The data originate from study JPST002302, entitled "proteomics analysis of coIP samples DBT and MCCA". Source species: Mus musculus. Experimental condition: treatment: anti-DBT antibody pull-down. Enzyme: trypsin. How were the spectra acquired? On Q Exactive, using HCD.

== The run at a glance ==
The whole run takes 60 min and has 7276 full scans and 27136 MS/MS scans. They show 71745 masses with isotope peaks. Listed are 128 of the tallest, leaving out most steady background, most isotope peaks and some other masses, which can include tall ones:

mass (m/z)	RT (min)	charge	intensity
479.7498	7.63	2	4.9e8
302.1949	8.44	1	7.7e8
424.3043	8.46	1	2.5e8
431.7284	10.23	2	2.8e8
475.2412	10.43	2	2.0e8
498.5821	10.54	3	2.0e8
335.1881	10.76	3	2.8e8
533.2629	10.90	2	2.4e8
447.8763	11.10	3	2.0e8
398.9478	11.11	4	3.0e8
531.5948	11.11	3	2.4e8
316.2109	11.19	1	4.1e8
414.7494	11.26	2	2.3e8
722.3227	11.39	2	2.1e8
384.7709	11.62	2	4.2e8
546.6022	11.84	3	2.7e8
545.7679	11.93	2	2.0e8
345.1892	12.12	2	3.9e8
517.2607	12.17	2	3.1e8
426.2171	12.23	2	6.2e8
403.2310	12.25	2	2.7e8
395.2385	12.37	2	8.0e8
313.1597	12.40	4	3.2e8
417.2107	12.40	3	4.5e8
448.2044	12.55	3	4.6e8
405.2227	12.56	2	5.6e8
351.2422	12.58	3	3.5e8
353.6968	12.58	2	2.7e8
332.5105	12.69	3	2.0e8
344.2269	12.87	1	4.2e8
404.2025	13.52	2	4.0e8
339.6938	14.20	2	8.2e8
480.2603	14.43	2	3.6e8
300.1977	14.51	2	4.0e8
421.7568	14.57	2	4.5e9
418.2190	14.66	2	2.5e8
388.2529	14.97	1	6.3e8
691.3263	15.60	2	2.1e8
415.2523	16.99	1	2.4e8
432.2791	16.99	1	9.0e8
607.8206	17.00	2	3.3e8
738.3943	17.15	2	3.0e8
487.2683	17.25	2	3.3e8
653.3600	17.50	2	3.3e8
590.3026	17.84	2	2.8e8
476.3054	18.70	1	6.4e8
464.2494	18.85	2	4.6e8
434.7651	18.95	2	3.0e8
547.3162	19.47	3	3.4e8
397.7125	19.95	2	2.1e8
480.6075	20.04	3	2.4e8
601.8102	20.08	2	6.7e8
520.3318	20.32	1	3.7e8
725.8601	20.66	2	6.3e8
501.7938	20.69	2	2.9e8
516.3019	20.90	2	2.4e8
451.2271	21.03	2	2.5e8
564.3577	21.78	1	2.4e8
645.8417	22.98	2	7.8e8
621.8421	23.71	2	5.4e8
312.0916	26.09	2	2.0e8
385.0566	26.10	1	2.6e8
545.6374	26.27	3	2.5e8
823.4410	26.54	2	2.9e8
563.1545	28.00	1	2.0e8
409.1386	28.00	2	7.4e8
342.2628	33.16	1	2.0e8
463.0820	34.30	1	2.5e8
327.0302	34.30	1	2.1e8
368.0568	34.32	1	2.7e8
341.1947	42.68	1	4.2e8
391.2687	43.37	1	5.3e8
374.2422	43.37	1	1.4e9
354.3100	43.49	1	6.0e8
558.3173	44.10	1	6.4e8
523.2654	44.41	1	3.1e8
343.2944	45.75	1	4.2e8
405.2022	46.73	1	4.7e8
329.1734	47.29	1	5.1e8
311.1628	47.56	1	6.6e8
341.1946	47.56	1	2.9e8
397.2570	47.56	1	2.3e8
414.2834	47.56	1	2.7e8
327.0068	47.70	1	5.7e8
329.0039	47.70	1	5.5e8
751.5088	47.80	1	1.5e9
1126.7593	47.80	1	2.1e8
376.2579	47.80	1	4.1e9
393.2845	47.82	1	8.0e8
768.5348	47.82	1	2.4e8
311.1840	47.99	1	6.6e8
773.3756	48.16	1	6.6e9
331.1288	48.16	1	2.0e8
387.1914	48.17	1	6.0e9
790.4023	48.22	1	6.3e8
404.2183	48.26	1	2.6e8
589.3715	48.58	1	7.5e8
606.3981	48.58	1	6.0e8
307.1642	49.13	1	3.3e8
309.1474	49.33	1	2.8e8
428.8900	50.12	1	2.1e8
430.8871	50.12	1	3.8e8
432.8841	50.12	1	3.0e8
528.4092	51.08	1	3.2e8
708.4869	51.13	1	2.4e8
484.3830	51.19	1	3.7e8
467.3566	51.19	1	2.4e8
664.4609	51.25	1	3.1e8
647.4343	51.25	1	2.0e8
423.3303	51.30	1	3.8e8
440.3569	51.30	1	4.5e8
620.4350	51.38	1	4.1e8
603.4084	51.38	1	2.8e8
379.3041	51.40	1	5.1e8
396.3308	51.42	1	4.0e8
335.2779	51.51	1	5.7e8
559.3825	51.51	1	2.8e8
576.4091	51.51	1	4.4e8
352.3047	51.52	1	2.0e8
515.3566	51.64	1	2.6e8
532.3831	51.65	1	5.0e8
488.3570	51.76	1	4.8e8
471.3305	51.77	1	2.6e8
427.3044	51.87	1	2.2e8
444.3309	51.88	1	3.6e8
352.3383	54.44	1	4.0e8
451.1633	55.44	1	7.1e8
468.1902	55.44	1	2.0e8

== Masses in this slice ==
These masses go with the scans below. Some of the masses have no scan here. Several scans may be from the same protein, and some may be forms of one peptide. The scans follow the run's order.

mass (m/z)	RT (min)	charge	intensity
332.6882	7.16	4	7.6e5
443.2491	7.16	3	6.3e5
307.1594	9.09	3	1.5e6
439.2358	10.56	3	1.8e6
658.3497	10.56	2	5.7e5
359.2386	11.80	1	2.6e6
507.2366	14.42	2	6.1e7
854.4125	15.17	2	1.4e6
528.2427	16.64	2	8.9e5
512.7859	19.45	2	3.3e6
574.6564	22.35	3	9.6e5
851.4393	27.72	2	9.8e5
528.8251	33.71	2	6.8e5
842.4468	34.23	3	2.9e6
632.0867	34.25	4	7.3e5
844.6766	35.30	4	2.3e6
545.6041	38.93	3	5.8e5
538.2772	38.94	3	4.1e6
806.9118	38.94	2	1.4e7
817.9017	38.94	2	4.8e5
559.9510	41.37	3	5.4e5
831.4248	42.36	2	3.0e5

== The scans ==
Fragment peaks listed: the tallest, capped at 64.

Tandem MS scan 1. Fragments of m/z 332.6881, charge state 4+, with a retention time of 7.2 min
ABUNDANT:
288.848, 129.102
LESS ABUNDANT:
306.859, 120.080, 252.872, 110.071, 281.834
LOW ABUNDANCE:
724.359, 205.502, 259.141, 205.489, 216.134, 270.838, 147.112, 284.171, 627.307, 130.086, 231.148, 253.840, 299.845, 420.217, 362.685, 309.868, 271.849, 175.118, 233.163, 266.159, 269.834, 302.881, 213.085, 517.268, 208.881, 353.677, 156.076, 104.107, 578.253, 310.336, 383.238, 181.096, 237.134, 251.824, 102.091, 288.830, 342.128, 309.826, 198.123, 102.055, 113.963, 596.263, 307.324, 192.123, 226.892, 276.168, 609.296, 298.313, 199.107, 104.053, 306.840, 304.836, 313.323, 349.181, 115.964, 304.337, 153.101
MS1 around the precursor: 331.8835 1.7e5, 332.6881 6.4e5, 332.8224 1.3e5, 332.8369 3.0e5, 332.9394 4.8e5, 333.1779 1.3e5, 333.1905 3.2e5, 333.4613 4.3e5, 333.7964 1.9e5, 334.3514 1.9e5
First choice: KFISKPN[+0.9840]EVHK
Match confidence: 0.95
Ions assigned: 147.112 = y1; 284.171 = y2; 383.238 = y3; 192.123 = y3++; 627.307 = y5; 724.359 = y6; 362.685 = y6++; 276.168 = b2; 129.102 = y1-H2O; 130.086 = y1-NH3; 266.159 = y2-H2O; 609.296 = y5-H2O; 353.677 = y6-H2O++; 259.141 = b2-NH3; 342.128 = internal PN[+0.9840]E; 578.253 = internal PN[+0.9840]EVH; 102.055 = Imm-E; 110.071 = Imm-H; 120.080 = Imm-F

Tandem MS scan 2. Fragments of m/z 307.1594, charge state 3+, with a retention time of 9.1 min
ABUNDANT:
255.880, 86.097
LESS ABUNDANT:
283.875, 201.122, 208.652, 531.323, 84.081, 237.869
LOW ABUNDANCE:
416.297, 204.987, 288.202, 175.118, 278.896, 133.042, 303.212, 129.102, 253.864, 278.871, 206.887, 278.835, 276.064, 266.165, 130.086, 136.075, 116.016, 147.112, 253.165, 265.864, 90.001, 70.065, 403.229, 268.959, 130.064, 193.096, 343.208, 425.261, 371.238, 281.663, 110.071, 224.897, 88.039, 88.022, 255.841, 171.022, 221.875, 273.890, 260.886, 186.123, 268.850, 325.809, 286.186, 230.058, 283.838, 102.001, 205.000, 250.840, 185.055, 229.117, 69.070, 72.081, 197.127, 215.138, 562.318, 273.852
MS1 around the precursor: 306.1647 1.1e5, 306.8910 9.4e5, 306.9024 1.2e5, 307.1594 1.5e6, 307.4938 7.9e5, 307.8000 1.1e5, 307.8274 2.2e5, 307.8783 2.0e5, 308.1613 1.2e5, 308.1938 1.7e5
First choice: C[+57.0215]DIDIRK
Match confidence: 0.99
Ions assigned: 147.112 = y1; 303.212 = y2; 416.297 = y3; 208.652 = y3++; 531.323 = y4; 266.165 = y4++; 276.064 = b2; 129.102 = y1-H2O; 130.086 = y1-NH3; 286.186 = y2-NH3; 133.042 = a1; 84.081 = Imm-K-NH3; 86.097 = Imm-L/I; 88.039 = Imm-D

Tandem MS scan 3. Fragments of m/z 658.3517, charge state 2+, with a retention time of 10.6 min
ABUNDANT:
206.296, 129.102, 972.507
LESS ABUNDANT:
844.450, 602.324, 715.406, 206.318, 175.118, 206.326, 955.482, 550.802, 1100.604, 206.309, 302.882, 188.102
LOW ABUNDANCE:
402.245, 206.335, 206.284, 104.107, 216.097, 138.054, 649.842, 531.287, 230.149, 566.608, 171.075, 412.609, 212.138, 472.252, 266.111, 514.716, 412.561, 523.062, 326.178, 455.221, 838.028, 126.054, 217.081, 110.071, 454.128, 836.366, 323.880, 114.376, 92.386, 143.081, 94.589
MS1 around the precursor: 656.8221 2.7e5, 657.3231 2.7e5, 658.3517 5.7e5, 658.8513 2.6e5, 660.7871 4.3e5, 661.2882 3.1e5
First choice: NTKQEIAEINR
Match confidence: 0.99
Ions assigned: 175.118 = y1; 402.245 = y3; 531.287 = y4; 602.324 = y5; 715.406 = y6; 844.450 = y7; 972.507 = y8; 1100.604 = y9; 550.802 = y9++; 216.097 = b2; 472.252 = b4; 955.482 = y8-NH3; 326.178 = b3-H2O; 455.221 = b4-NH3; 188.102 = a2; 649.842 = parent-NH3++; 212.138 = internal TK-H2O; 230.149 = internal TK

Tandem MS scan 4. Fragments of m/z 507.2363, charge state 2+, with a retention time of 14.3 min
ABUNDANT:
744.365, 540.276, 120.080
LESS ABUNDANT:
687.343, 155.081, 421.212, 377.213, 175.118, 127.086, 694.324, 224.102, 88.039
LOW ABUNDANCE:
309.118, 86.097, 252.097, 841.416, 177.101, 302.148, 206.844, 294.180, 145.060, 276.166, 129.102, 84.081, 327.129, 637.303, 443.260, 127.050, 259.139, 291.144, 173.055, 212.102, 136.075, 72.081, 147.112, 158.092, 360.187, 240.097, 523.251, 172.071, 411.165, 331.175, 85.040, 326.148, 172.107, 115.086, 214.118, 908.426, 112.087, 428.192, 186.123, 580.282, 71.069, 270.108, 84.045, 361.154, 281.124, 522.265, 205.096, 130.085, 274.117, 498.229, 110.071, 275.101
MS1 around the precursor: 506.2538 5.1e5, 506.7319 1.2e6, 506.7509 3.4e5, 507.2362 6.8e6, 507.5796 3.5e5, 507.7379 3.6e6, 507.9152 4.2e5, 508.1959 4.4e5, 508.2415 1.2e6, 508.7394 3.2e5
First choice: DGPGFYTTR
Match confidence: 0.99
Ions assigned: 175.118 = y1; 276.166 = y2; 377.213 = y3; 540.276 = y4; 687.343 = y5; 744.365 = y6; 841.416 = y7; 421.212 = y7++; 173.055 = b2; 270.108 = b3; 327.129 = b4; 158.092 = y1-NH3; 259.139 = y2-NH3; 360.187 = y3-NH3; 522.265 = y4-H2O; 523.251 = y4-NH3; 252.097 = b3-H2O; 309.118 = b4-H2O; 88.039 = a1; 145.060 = a2; 498.229 = parent-H2O++; 127.086 = internal GP-CO; 155.081 = internal GP; 177.101 = internal GF-CO; 205.096 = internal GF; 212.102 = internal GPG; 302.148 = internal PGF; 112.087 = Imm-R-NH3; 120.080 = Imm-F; 136.075 = Imm-Y

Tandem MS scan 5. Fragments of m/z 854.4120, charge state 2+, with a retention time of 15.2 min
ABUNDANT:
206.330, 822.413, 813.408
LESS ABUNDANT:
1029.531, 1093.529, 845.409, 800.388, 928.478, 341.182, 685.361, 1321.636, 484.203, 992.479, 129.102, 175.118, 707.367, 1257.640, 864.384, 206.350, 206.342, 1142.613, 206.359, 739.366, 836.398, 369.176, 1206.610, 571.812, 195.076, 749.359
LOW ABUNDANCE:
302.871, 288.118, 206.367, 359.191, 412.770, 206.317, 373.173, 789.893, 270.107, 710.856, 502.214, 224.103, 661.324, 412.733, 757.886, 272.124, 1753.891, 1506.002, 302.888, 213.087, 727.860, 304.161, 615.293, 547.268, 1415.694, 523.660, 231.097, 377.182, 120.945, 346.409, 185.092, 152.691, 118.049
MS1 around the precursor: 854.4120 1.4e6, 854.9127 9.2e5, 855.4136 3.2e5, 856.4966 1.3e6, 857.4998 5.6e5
First choice: KEDELQEMTVKDSR
Match confidence: 0.90
Ions assigned: 175.118 = y1; 377.182 = y3; 1093.529 = y9; 547.268 = y9++; 1206.610 = y10; 373.173 = b3; 502.214 = b4; 615.293 = b5; 484.203 = b4-H2O; 845.409 = parent-H2O++

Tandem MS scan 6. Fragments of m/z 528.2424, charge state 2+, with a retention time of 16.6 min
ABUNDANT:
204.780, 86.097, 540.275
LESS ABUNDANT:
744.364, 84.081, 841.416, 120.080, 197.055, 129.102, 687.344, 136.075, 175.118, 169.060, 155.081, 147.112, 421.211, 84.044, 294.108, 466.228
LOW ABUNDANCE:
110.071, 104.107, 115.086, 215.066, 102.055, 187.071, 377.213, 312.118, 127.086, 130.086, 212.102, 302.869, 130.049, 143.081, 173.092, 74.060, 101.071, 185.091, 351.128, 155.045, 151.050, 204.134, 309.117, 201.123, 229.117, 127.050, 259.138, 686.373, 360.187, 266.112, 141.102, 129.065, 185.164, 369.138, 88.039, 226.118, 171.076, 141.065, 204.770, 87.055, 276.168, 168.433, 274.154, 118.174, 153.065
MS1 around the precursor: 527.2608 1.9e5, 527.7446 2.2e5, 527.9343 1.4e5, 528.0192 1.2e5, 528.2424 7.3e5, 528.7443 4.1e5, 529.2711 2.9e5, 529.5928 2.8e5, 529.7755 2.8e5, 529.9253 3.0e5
Against scan 4, the neutral mass is about 42.01 Da heavier. Recurring here: that scan's y1, y2, y3, y4, y5, y6, y7 and y7++. Moved by the same mass: that scan's b2 to 215.066, b3 to 312.118, b4 to 369.138.
First choice: [+42.0106]-DGPGFYTTR
Match confidence: 0.85
Ions assigned: 175.118 = y1; 276.168 = y2; 377.213 = y3; 540.275 = y4; 687.344 = y5; 744.364 = y6; 841.416 = y7; 421.211 = y7++; 215.066 = b2; 312.118 = b3; 369.138 = b4; 259.138 = y2-NH3; 360.187 = y3-NH3; 197.055 = b2-H2O; 294.108 = b3-H2O; 351.128 = b4-H2O; 130.049 = a1; 187.071 = a2; 127.086 = internal GP-CO; 155.081 = internal GP; 212.102 = internal GPG; 74.060 = Imm-T; 88.039 = Imm-D; 120.080 = Imm-F; 136.075 = Imm-Y

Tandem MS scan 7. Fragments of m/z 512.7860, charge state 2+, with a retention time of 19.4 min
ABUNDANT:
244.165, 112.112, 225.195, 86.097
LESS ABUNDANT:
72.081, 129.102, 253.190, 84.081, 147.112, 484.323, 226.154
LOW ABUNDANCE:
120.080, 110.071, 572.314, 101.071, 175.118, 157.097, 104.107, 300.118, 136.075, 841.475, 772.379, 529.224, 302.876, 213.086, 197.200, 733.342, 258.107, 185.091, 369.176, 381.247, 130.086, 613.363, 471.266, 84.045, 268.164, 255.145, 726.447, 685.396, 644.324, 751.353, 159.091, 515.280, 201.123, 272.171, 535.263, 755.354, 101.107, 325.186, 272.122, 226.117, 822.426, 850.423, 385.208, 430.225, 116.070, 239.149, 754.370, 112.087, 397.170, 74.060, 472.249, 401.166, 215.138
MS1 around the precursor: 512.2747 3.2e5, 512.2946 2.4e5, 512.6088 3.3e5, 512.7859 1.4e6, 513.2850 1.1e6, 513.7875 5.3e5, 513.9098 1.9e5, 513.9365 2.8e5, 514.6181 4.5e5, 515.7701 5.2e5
First choice: [+26.0157]-ILQEGVDPK
Match confidence: 0.85
Ions assigned: 147.112 = y1; 244.165 = y2; 515.280 = y5; 644.324 = y6; 772.379 = y7; 253.190 = b2; 381.247 = b3; 129.102 = y1-H2O; 130.086 = y1-NH3; 226.154 = y2-H2O; 754.370 = y7-H2O; 755.354 = y7-NH3; 112.112 = a1; 225.195 = a2; 157.097 = internal GV; 185.091 = internal DP-CO; 213.086 = internal DP; 258.107 = internal QE; 272.122 = internal GVD; 369.176 = internal GVDP; 401.166 = internal EGVD; 72.081 = Imm-V; 84.045 = Imm-E-H2O; 84.081 = Imm-K-NH3; 86.097 = Imm-L/I; 101.071 = Imm-Q; 101.107 = Imm-K

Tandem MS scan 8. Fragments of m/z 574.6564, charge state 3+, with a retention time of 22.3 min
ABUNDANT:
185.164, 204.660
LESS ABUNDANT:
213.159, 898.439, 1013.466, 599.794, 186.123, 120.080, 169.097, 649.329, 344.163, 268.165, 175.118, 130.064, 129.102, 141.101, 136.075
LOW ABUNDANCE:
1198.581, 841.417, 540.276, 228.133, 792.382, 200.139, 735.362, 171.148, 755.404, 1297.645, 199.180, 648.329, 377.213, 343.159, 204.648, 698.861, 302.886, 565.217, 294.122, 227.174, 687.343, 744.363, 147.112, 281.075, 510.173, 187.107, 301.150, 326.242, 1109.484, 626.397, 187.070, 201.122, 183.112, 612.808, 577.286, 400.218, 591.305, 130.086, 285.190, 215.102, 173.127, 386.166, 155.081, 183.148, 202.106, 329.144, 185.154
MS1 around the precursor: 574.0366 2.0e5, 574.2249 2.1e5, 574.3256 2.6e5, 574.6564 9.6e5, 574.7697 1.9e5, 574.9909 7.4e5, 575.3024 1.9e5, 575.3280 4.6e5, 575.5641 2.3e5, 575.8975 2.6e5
Compared with scan 4, this peptide measures about 708.49 Da heavier. The peaks in common include scan 4's y1, y3, y4, y5, y6 and y7.
First choice: VIIVVK[+57.0215]DGPGFYTTR
Match confidence: 0.90
Ions assigned: 175.118 = y1; 377.213 = y3; 540.276 = y4; 687.343 = y5; 744.363 = y6; 841.417 = y7; 898.439 = y8; 1013.466 = y9; 1198.581 = y10; 599.794 = y10++; 1297.645 = y11; 649.329 = y11++; 698.861 = y12++; 755.404 = y13++; 213.159 = b2; 326.242 = b3; 185.164 = a2; 155.081 = internal GP; 199.180 = internal II-CO; 227.174 = internal II; 285.190 = internal VK[+57.0215]; 301.150 = internal K[+57.0215]D; 400.218 = internal VK[+57.0215]D; 120.080 = Imm-F; 136.075 = Imm-Y

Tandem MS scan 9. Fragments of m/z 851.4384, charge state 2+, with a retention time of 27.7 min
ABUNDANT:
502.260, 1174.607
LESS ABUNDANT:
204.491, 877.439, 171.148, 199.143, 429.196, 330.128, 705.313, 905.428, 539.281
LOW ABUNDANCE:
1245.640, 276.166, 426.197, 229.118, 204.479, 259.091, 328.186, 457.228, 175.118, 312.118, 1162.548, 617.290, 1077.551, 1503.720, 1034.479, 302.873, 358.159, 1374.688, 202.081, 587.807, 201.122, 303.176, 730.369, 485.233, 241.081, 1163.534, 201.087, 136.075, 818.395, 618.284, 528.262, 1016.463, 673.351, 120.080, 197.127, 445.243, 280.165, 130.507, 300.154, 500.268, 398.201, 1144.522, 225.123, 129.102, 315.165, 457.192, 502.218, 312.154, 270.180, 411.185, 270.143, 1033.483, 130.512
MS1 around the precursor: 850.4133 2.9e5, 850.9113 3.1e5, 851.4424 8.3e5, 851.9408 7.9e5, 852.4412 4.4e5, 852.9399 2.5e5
First choice: VVEEAPSIFLDPETR
Match confidence: 0.99
Ions assigned: 175.118 = y1; 276.166 = y2; 502.260 = y4; 617.290 = y5; 730.369 = y6; 877.439 = y7; 1077.551 = y9; 539.281 = y9++; 1174.607 = y10; 587.807 = y10++; 1245.640 = y11; 1374.688 = y12; 1503.720 = y13; 199.143 = b2; 328.186 = b3; 457.228 = b4; 528.262 = b5; 485.233 = y4-NH3; 171.148 = a2; 500.268 = a5; 201.087 = internal EA; 201.122 = internal SI; 229.118 = internal VE; 241.081 = internal EE-H2O; 259.091 = internal EE; 312.118 = internal EEA-H2O; 330.128 = internal EEA; 358.159 = internal VEE; 429.196 = internal VEEA; 445.243 = internal PSIF; 673.351 = internal PSIFLD; 120.080 = Imm-F

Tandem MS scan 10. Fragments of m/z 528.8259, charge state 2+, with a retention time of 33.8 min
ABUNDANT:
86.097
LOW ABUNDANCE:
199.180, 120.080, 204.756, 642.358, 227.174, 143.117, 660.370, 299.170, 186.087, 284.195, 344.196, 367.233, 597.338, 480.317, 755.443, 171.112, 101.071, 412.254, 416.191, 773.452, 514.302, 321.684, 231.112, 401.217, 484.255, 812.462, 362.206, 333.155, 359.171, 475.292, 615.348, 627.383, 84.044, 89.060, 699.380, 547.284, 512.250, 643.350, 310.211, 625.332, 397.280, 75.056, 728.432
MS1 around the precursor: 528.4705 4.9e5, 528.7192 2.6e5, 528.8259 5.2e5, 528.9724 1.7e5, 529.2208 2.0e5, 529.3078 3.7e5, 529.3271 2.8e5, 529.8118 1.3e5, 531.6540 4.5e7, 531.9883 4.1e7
First choice: ILGLQGNTIK
Match confidence: 0.30
Ions assigned: 475.292 = y4; 660.370 = y6; 773.452 = y7; 227.174 = b2; 284.195 = b3; 397.280 = b4; 514.302 = y5-H2O; 642.358 = y6-H2O; 643.350 = y6-NH3; 321.684 = y6-H2O++; 755.443 = y7-H2O; 812.462 = y8-H2O; 199.180 = a2; 143.117 = internal LG-CO; 171.112 = internal LG; 186.087 = internal QG; 299.170 = internal GLQ; 412.254 = internal LGLQ; 84.044 = Imm-Q-NH3; 86.097 = Imm-L/I; 101.071 = Imm-Q

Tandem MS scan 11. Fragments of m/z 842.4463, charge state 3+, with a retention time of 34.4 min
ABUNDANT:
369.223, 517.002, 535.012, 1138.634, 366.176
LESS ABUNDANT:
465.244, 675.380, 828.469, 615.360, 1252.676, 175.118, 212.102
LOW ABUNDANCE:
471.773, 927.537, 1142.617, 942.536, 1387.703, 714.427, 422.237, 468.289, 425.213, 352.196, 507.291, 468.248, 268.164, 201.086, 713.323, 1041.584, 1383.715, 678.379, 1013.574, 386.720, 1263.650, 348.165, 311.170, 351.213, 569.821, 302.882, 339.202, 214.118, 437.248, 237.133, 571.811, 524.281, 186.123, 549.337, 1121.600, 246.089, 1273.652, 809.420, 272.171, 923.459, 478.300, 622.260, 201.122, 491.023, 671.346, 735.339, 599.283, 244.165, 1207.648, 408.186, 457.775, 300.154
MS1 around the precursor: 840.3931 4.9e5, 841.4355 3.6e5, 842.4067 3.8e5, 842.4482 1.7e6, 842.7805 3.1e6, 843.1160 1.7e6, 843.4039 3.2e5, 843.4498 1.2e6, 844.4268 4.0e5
First choice: DLHVPIPAVAEMNPNVNVFVPPR
Match confidence: 0.99
Ions assigned: 175.118 = y1; 272.171 = y2; 369.223 = y3; 468.289 = y4; 615.360 = y5; 714.427 = y6; 828.469 = y7; 927.537 = y8; 1041.584 = y9; 1138.634 = y10; 569.821 = y10++; 1252.676 = y11; 1383.715 = y12; 366.176 = b3; 465.244 = b4; 675.380 = b6; 386.720 = b7++; 422.237 = b8++; 942.536 = b9; 471.773 = b9++; 1013.574 = b10; 507.291 = b10++; 1142.617 = b11; 571.811 = b11++; 1273.652 = b12; 1387.703 = b13; 351.213 = y3-H2O; 352.196 = y3-NH3; 1121.600 = y10-NH3; 348.165 = b3-H2O; 201.122 = a2; 437.248 = a4; 186.123 = internal NV-CO; 201.086 = internal AE; 212.102 = internal NP; 214.118 = internal NV; 237.133 = internal HV; 246.089 = internal MN; 268.164 = internal PAV; 300.154 = internal VAE; 311.170 = internal PNV; 339.202 = internal PAVA; 425.213 = internal NPNV; 478.300 = internal PIPAV; 524.281 = internal PNVNV; 549.337 = internal PIPAVA; 599.283 = internal PAVAEM; 671.346 = internal PNVNVF

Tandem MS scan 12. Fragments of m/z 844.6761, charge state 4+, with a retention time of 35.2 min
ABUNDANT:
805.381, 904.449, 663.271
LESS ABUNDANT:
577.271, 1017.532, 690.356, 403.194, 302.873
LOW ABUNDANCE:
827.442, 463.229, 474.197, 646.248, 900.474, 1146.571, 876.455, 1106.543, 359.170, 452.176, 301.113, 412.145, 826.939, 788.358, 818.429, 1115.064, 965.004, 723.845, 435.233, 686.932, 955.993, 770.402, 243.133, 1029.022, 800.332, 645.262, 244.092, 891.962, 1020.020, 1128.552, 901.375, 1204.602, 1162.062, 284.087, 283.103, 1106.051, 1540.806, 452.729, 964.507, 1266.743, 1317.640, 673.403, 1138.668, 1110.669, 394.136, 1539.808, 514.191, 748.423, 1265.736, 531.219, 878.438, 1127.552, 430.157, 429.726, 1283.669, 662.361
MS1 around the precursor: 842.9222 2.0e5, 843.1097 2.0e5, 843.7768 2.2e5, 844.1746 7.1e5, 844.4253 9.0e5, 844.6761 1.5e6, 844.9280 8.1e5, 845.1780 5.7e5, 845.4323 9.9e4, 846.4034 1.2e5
First choice: [+26.0157]-LGEHNIDVLEGGEQFIDAEKIIRHPDYNK
Match confidence: 0.35
Ions assigned: 463.229 = b4; 577.271 = b5; 690.356 = b6; 805.381 = b7; 403.194 = b7++; 904.449 = b8; 452.729 = b8++; 1017.532 = b9; 1146.571 = b10; 788.358 = b7-NH3; 435.233 = a4; 662.361 = a6; 876.455 = a8; 243.133 = internal LE; 244.092 = internal EGG

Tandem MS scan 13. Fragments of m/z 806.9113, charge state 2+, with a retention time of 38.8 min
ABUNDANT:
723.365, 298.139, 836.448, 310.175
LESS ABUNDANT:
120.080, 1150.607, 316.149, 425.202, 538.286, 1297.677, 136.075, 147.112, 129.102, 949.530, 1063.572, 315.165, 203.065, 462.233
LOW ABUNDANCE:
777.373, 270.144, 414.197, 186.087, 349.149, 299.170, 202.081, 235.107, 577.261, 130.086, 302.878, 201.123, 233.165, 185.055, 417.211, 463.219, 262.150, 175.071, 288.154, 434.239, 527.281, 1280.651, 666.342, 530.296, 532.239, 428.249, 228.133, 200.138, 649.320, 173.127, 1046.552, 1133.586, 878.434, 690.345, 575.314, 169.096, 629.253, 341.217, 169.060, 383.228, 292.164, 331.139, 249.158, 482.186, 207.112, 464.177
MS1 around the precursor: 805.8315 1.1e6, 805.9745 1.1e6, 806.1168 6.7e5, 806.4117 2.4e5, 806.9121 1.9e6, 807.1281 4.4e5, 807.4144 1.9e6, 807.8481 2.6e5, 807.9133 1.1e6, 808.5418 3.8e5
First choice: DSIFSNLIGQLDYK
Match confidence: 0.99
Ions assigned: 147.112 = y1; 310.175 = y2; 425.202 = y3; 538.286 = y4; 666.342 = y5; 723.365 = y6; 836.448 = y7; 949.530 = y8; 1063.572 = y9; 1150.607 = y10; 1297.677 = y11; 203.065 = b2; 316.149 = b3; 463.219 = b4; 777.373 = b7; 129.102 = y1-H2O; 130.086 = y1-NH3; 292.164 = y2-H2O; 649.320 = y5-NH3; 1046.552 = y9-NH3; 1133.586 = y10-NH3; 1280.651 = y11-NH3; 185.055 = b2-H2O; 298.139 = b3-H2O; 532.239 = b5-H2O; 175.071 = a2; 288.154 = a3; 173.127 = internal SI-CO; 186.087 = internal GQ; 200.138 = internal NL-CO; 201.123 = internal SI; 202.081 = internal SN; 207.112 = internal FS-CO; 228.133 = internal NL; 235.107 = internal FS; 299.170 = internal IGQ; 315.165 = internal SNL; 331.139 = internal FSN-H2O; 341.217 = internal NLI; 349.149 = internal FSN; 414.197 = internal GQLD; 428.249 = internal SNLI; 462.233 = internal IFSN; 120.080 = Imm-F; 136.075 = Imm-Y

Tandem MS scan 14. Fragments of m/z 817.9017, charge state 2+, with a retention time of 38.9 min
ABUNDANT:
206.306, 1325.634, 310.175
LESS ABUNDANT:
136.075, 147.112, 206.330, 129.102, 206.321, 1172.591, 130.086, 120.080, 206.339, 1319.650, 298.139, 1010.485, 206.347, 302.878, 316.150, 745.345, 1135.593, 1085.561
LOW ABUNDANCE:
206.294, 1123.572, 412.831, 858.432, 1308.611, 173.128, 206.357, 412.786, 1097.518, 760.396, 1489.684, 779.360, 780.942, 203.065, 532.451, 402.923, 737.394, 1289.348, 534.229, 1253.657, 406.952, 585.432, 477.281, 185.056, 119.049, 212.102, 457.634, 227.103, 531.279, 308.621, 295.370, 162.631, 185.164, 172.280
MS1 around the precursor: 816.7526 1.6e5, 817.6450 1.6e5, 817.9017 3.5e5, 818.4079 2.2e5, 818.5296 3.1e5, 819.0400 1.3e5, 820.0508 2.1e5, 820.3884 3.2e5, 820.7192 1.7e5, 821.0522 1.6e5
Relative to scan 13, this peptide measures about 21.98 Da heavier. Recurring here: that scan's b2, b3, y1 and y2. Moved by the same mass: that scan's y6 to 745.345, y7 to 858.432, y9 to 1085.561, y10 to 1172.591, y11 to 1319.650.
First choice: DSIFSNLIGQLDYK + a sodium ion in place of a proton (+21.982 Da) (site open)
Match confidence: 0.90
Ions assigned: 147.112 = y1; 310.175 = y2; 745.345 = y6; 858.432 = y7; 1085.561 = y9; 1172.591 = y10; 1319.650 = y11; 760.396 = y13++; 203.065 = b2; 316.150 = b3; 1325.634 = b12; 129.102 = y1-H2O; 130.086 = y1-NH3; 185.056 = b2-H2O; 298.139 = b3-H2O; 1308.611 = b12-NH3; 120.080 = Imm-F; 136.075 = Imm-Y

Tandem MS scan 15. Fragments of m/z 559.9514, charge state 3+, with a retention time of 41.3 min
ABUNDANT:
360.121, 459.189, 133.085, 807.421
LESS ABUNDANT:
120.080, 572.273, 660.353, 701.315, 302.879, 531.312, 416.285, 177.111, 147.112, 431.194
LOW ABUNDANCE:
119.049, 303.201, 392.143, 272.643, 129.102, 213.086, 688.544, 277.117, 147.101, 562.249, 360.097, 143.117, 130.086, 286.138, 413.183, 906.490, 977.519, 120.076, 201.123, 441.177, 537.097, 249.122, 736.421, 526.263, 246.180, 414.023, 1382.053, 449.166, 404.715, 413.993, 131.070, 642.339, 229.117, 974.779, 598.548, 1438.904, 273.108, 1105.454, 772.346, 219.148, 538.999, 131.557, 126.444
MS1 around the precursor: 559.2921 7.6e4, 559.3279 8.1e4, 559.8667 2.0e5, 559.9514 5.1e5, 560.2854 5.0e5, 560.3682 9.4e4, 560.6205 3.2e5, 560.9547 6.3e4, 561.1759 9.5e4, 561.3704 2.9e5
First choice: [+26.0157]-ADM[+15.9949]VIEAVFEDLGVK
Match confidence: 0.90
Ions assigned: 147.112 = y1; 246.180 = y2; 303.201 = y3; 416.285 = y4; 531.312 = y5; 660.353 = y6; 807.421 = y7; 906.490 = y8; 977.519 = y9; 213.086 = b2; 360.121 = b3; 459.189 = b4; 572.273 = b5; 701.315 = b6; 772.346 = b7; 129.102 = y1-H2O; 130.086 = y1-NH3; 642.339 = y6-H2O; 441.177 = b4-H2O; 431.194 = a4; 201.123 = internal DL-CO; 229.117 = internal DL; 249.122 = internal FE-CO; 277.117 = internal FE; 286.138 = internal DLG; 392.143 = internal FED; 120.080 = Imm-F

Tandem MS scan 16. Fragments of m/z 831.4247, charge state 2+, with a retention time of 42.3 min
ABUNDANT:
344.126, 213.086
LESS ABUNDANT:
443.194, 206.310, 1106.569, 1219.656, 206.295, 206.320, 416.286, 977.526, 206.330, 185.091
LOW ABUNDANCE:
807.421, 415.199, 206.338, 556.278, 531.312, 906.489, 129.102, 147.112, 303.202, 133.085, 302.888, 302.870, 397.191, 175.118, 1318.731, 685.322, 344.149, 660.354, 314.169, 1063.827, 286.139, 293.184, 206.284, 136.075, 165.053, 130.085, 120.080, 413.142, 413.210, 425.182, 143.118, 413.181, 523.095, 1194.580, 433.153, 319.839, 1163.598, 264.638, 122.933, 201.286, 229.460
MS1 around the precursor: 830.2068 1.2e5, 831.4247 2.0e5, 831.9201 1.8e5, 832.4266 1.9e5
Against scan 15, the neutral mass is about 16.00 Da lighter. Recurring here: scan 15's y1, y3, y4, y5, y6, y7, y8 and y9. Moved by the same mass: scan 15's b3 to 344.126, b4 to 443.194, b5 to 556.278, b6 to 685.322.
First choice: [+26.0157]-ADMVIEAVFEDLGVK
Match confidence: 0.85
Ions assigned: 147.112 = y1; 303.202 = y3; 416.286 = y4; 531.312 = y5; 660.354 = y6; 807.421 = y7; 906.489 = y8; 977.526 = y9; 1106.569 = y10; 1219.656 = y11; 1318.731 = y12; 213.086 = b2; 344.126 = b3; 443.194 = b4; 556.278 = b5; 685.322 = b6; 129.102 = y1-H2O; 130.085 = y1-NH3; 425.182 = b4-H2O; 185.091 = a2; 415.199 = a4; 286.139 = internal DLG; 314.169 = internal IEA; 120.080 = Imm-F

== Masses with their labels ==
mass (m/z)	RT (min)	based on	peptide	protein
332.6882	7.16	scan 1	KFISKPN[+0.9840]EVHK	Ighm
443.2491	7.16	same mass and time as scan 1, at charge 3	KFISKPN[+0.9840]EVHK	Ighm
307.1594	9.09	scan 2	C[+57.0215]DIDIRK	Actc1 (or a close relative)
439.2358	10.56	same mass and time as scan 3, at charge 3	NTKQEIAEINR	KRT6A of Homo sapiens (or a close relative), a contaminant
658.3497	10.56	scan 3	NTKQEIAEINR	KRT6A of Homo sapiens (or a close relative), a contaminant
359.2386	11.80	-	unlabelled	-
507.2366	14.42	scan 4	DGPGFYTTR	Hadha
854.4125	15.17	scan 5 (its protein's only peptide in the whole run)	KEDELQEMTVKDSR	Spag17 (rests on one peptide)
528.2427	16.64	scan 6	[+42.0106]-DGPGFYTTR	Hadha
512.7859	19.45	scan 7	[+26.0157]-ILQEGVDPK	Hadha
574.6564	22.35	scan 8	VIIVVK[+57.0215]DGPGFYTTR	Hadha
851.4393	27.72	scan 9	VVEEAPSIFLDPETR	Pcca
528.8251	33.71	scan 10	ILGLQGNTIK (only a guess)	-
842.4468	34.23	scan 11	DLHVPIPAVAEMNPNVNVFVPPR	Ighm
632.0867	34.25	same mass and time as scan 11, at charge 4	DLHVPIPAVAEMNPNVNVFVPPR	Ighm
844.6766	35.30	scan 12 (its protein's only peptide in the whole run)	[+26.0157]-LGEHNIDVLEGGEQFIDAEKIIRHPDYNK (only a guess)	RIKEN cDNA 1810009J06 gene (Q9CPN7), if the peptide is right (rests on one peptide)
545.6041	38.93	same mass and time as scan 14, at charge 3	DSIFSNLIGQLDYK, carrying a sodium ion in place of a proton (+21.982 Da) at an undetermined site	Hadha
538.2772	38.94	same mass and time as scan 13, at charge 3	DSIFSNLIGQLDYK	Hadha
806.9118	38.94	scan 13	DSIFSNLIGQLDYK	Hadha
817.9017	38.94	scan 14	DSIFSNLIGQLDYK with a sodium ion in place of a proton (+21.982 Da); the site is not settled	Hadha
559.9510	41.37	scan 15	[+26.0157]-ADM[+15.9949]VIEAVFEDLGVK	Hadha
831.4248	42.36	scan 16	[+26.0157]-ADMVIEAVFEDLGVK	Hadha

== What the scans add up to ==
- Scans 1 and 11: 2 peptides of Immunoglobulin heavy constant mu (Ighm, P01872). These scans cover residues 98-120 and 317-327 of its 454 residues.
- Scans 4, 6, 7, 8, 13, 14, 15 and 16: 5 peptides of Trifunctional enzyme subunit alpha, mitochondrial (Hadha, Q8BMS1). These scans cover residues 423-436, 441-455, 535-549 and 561-569 of its 763 residues.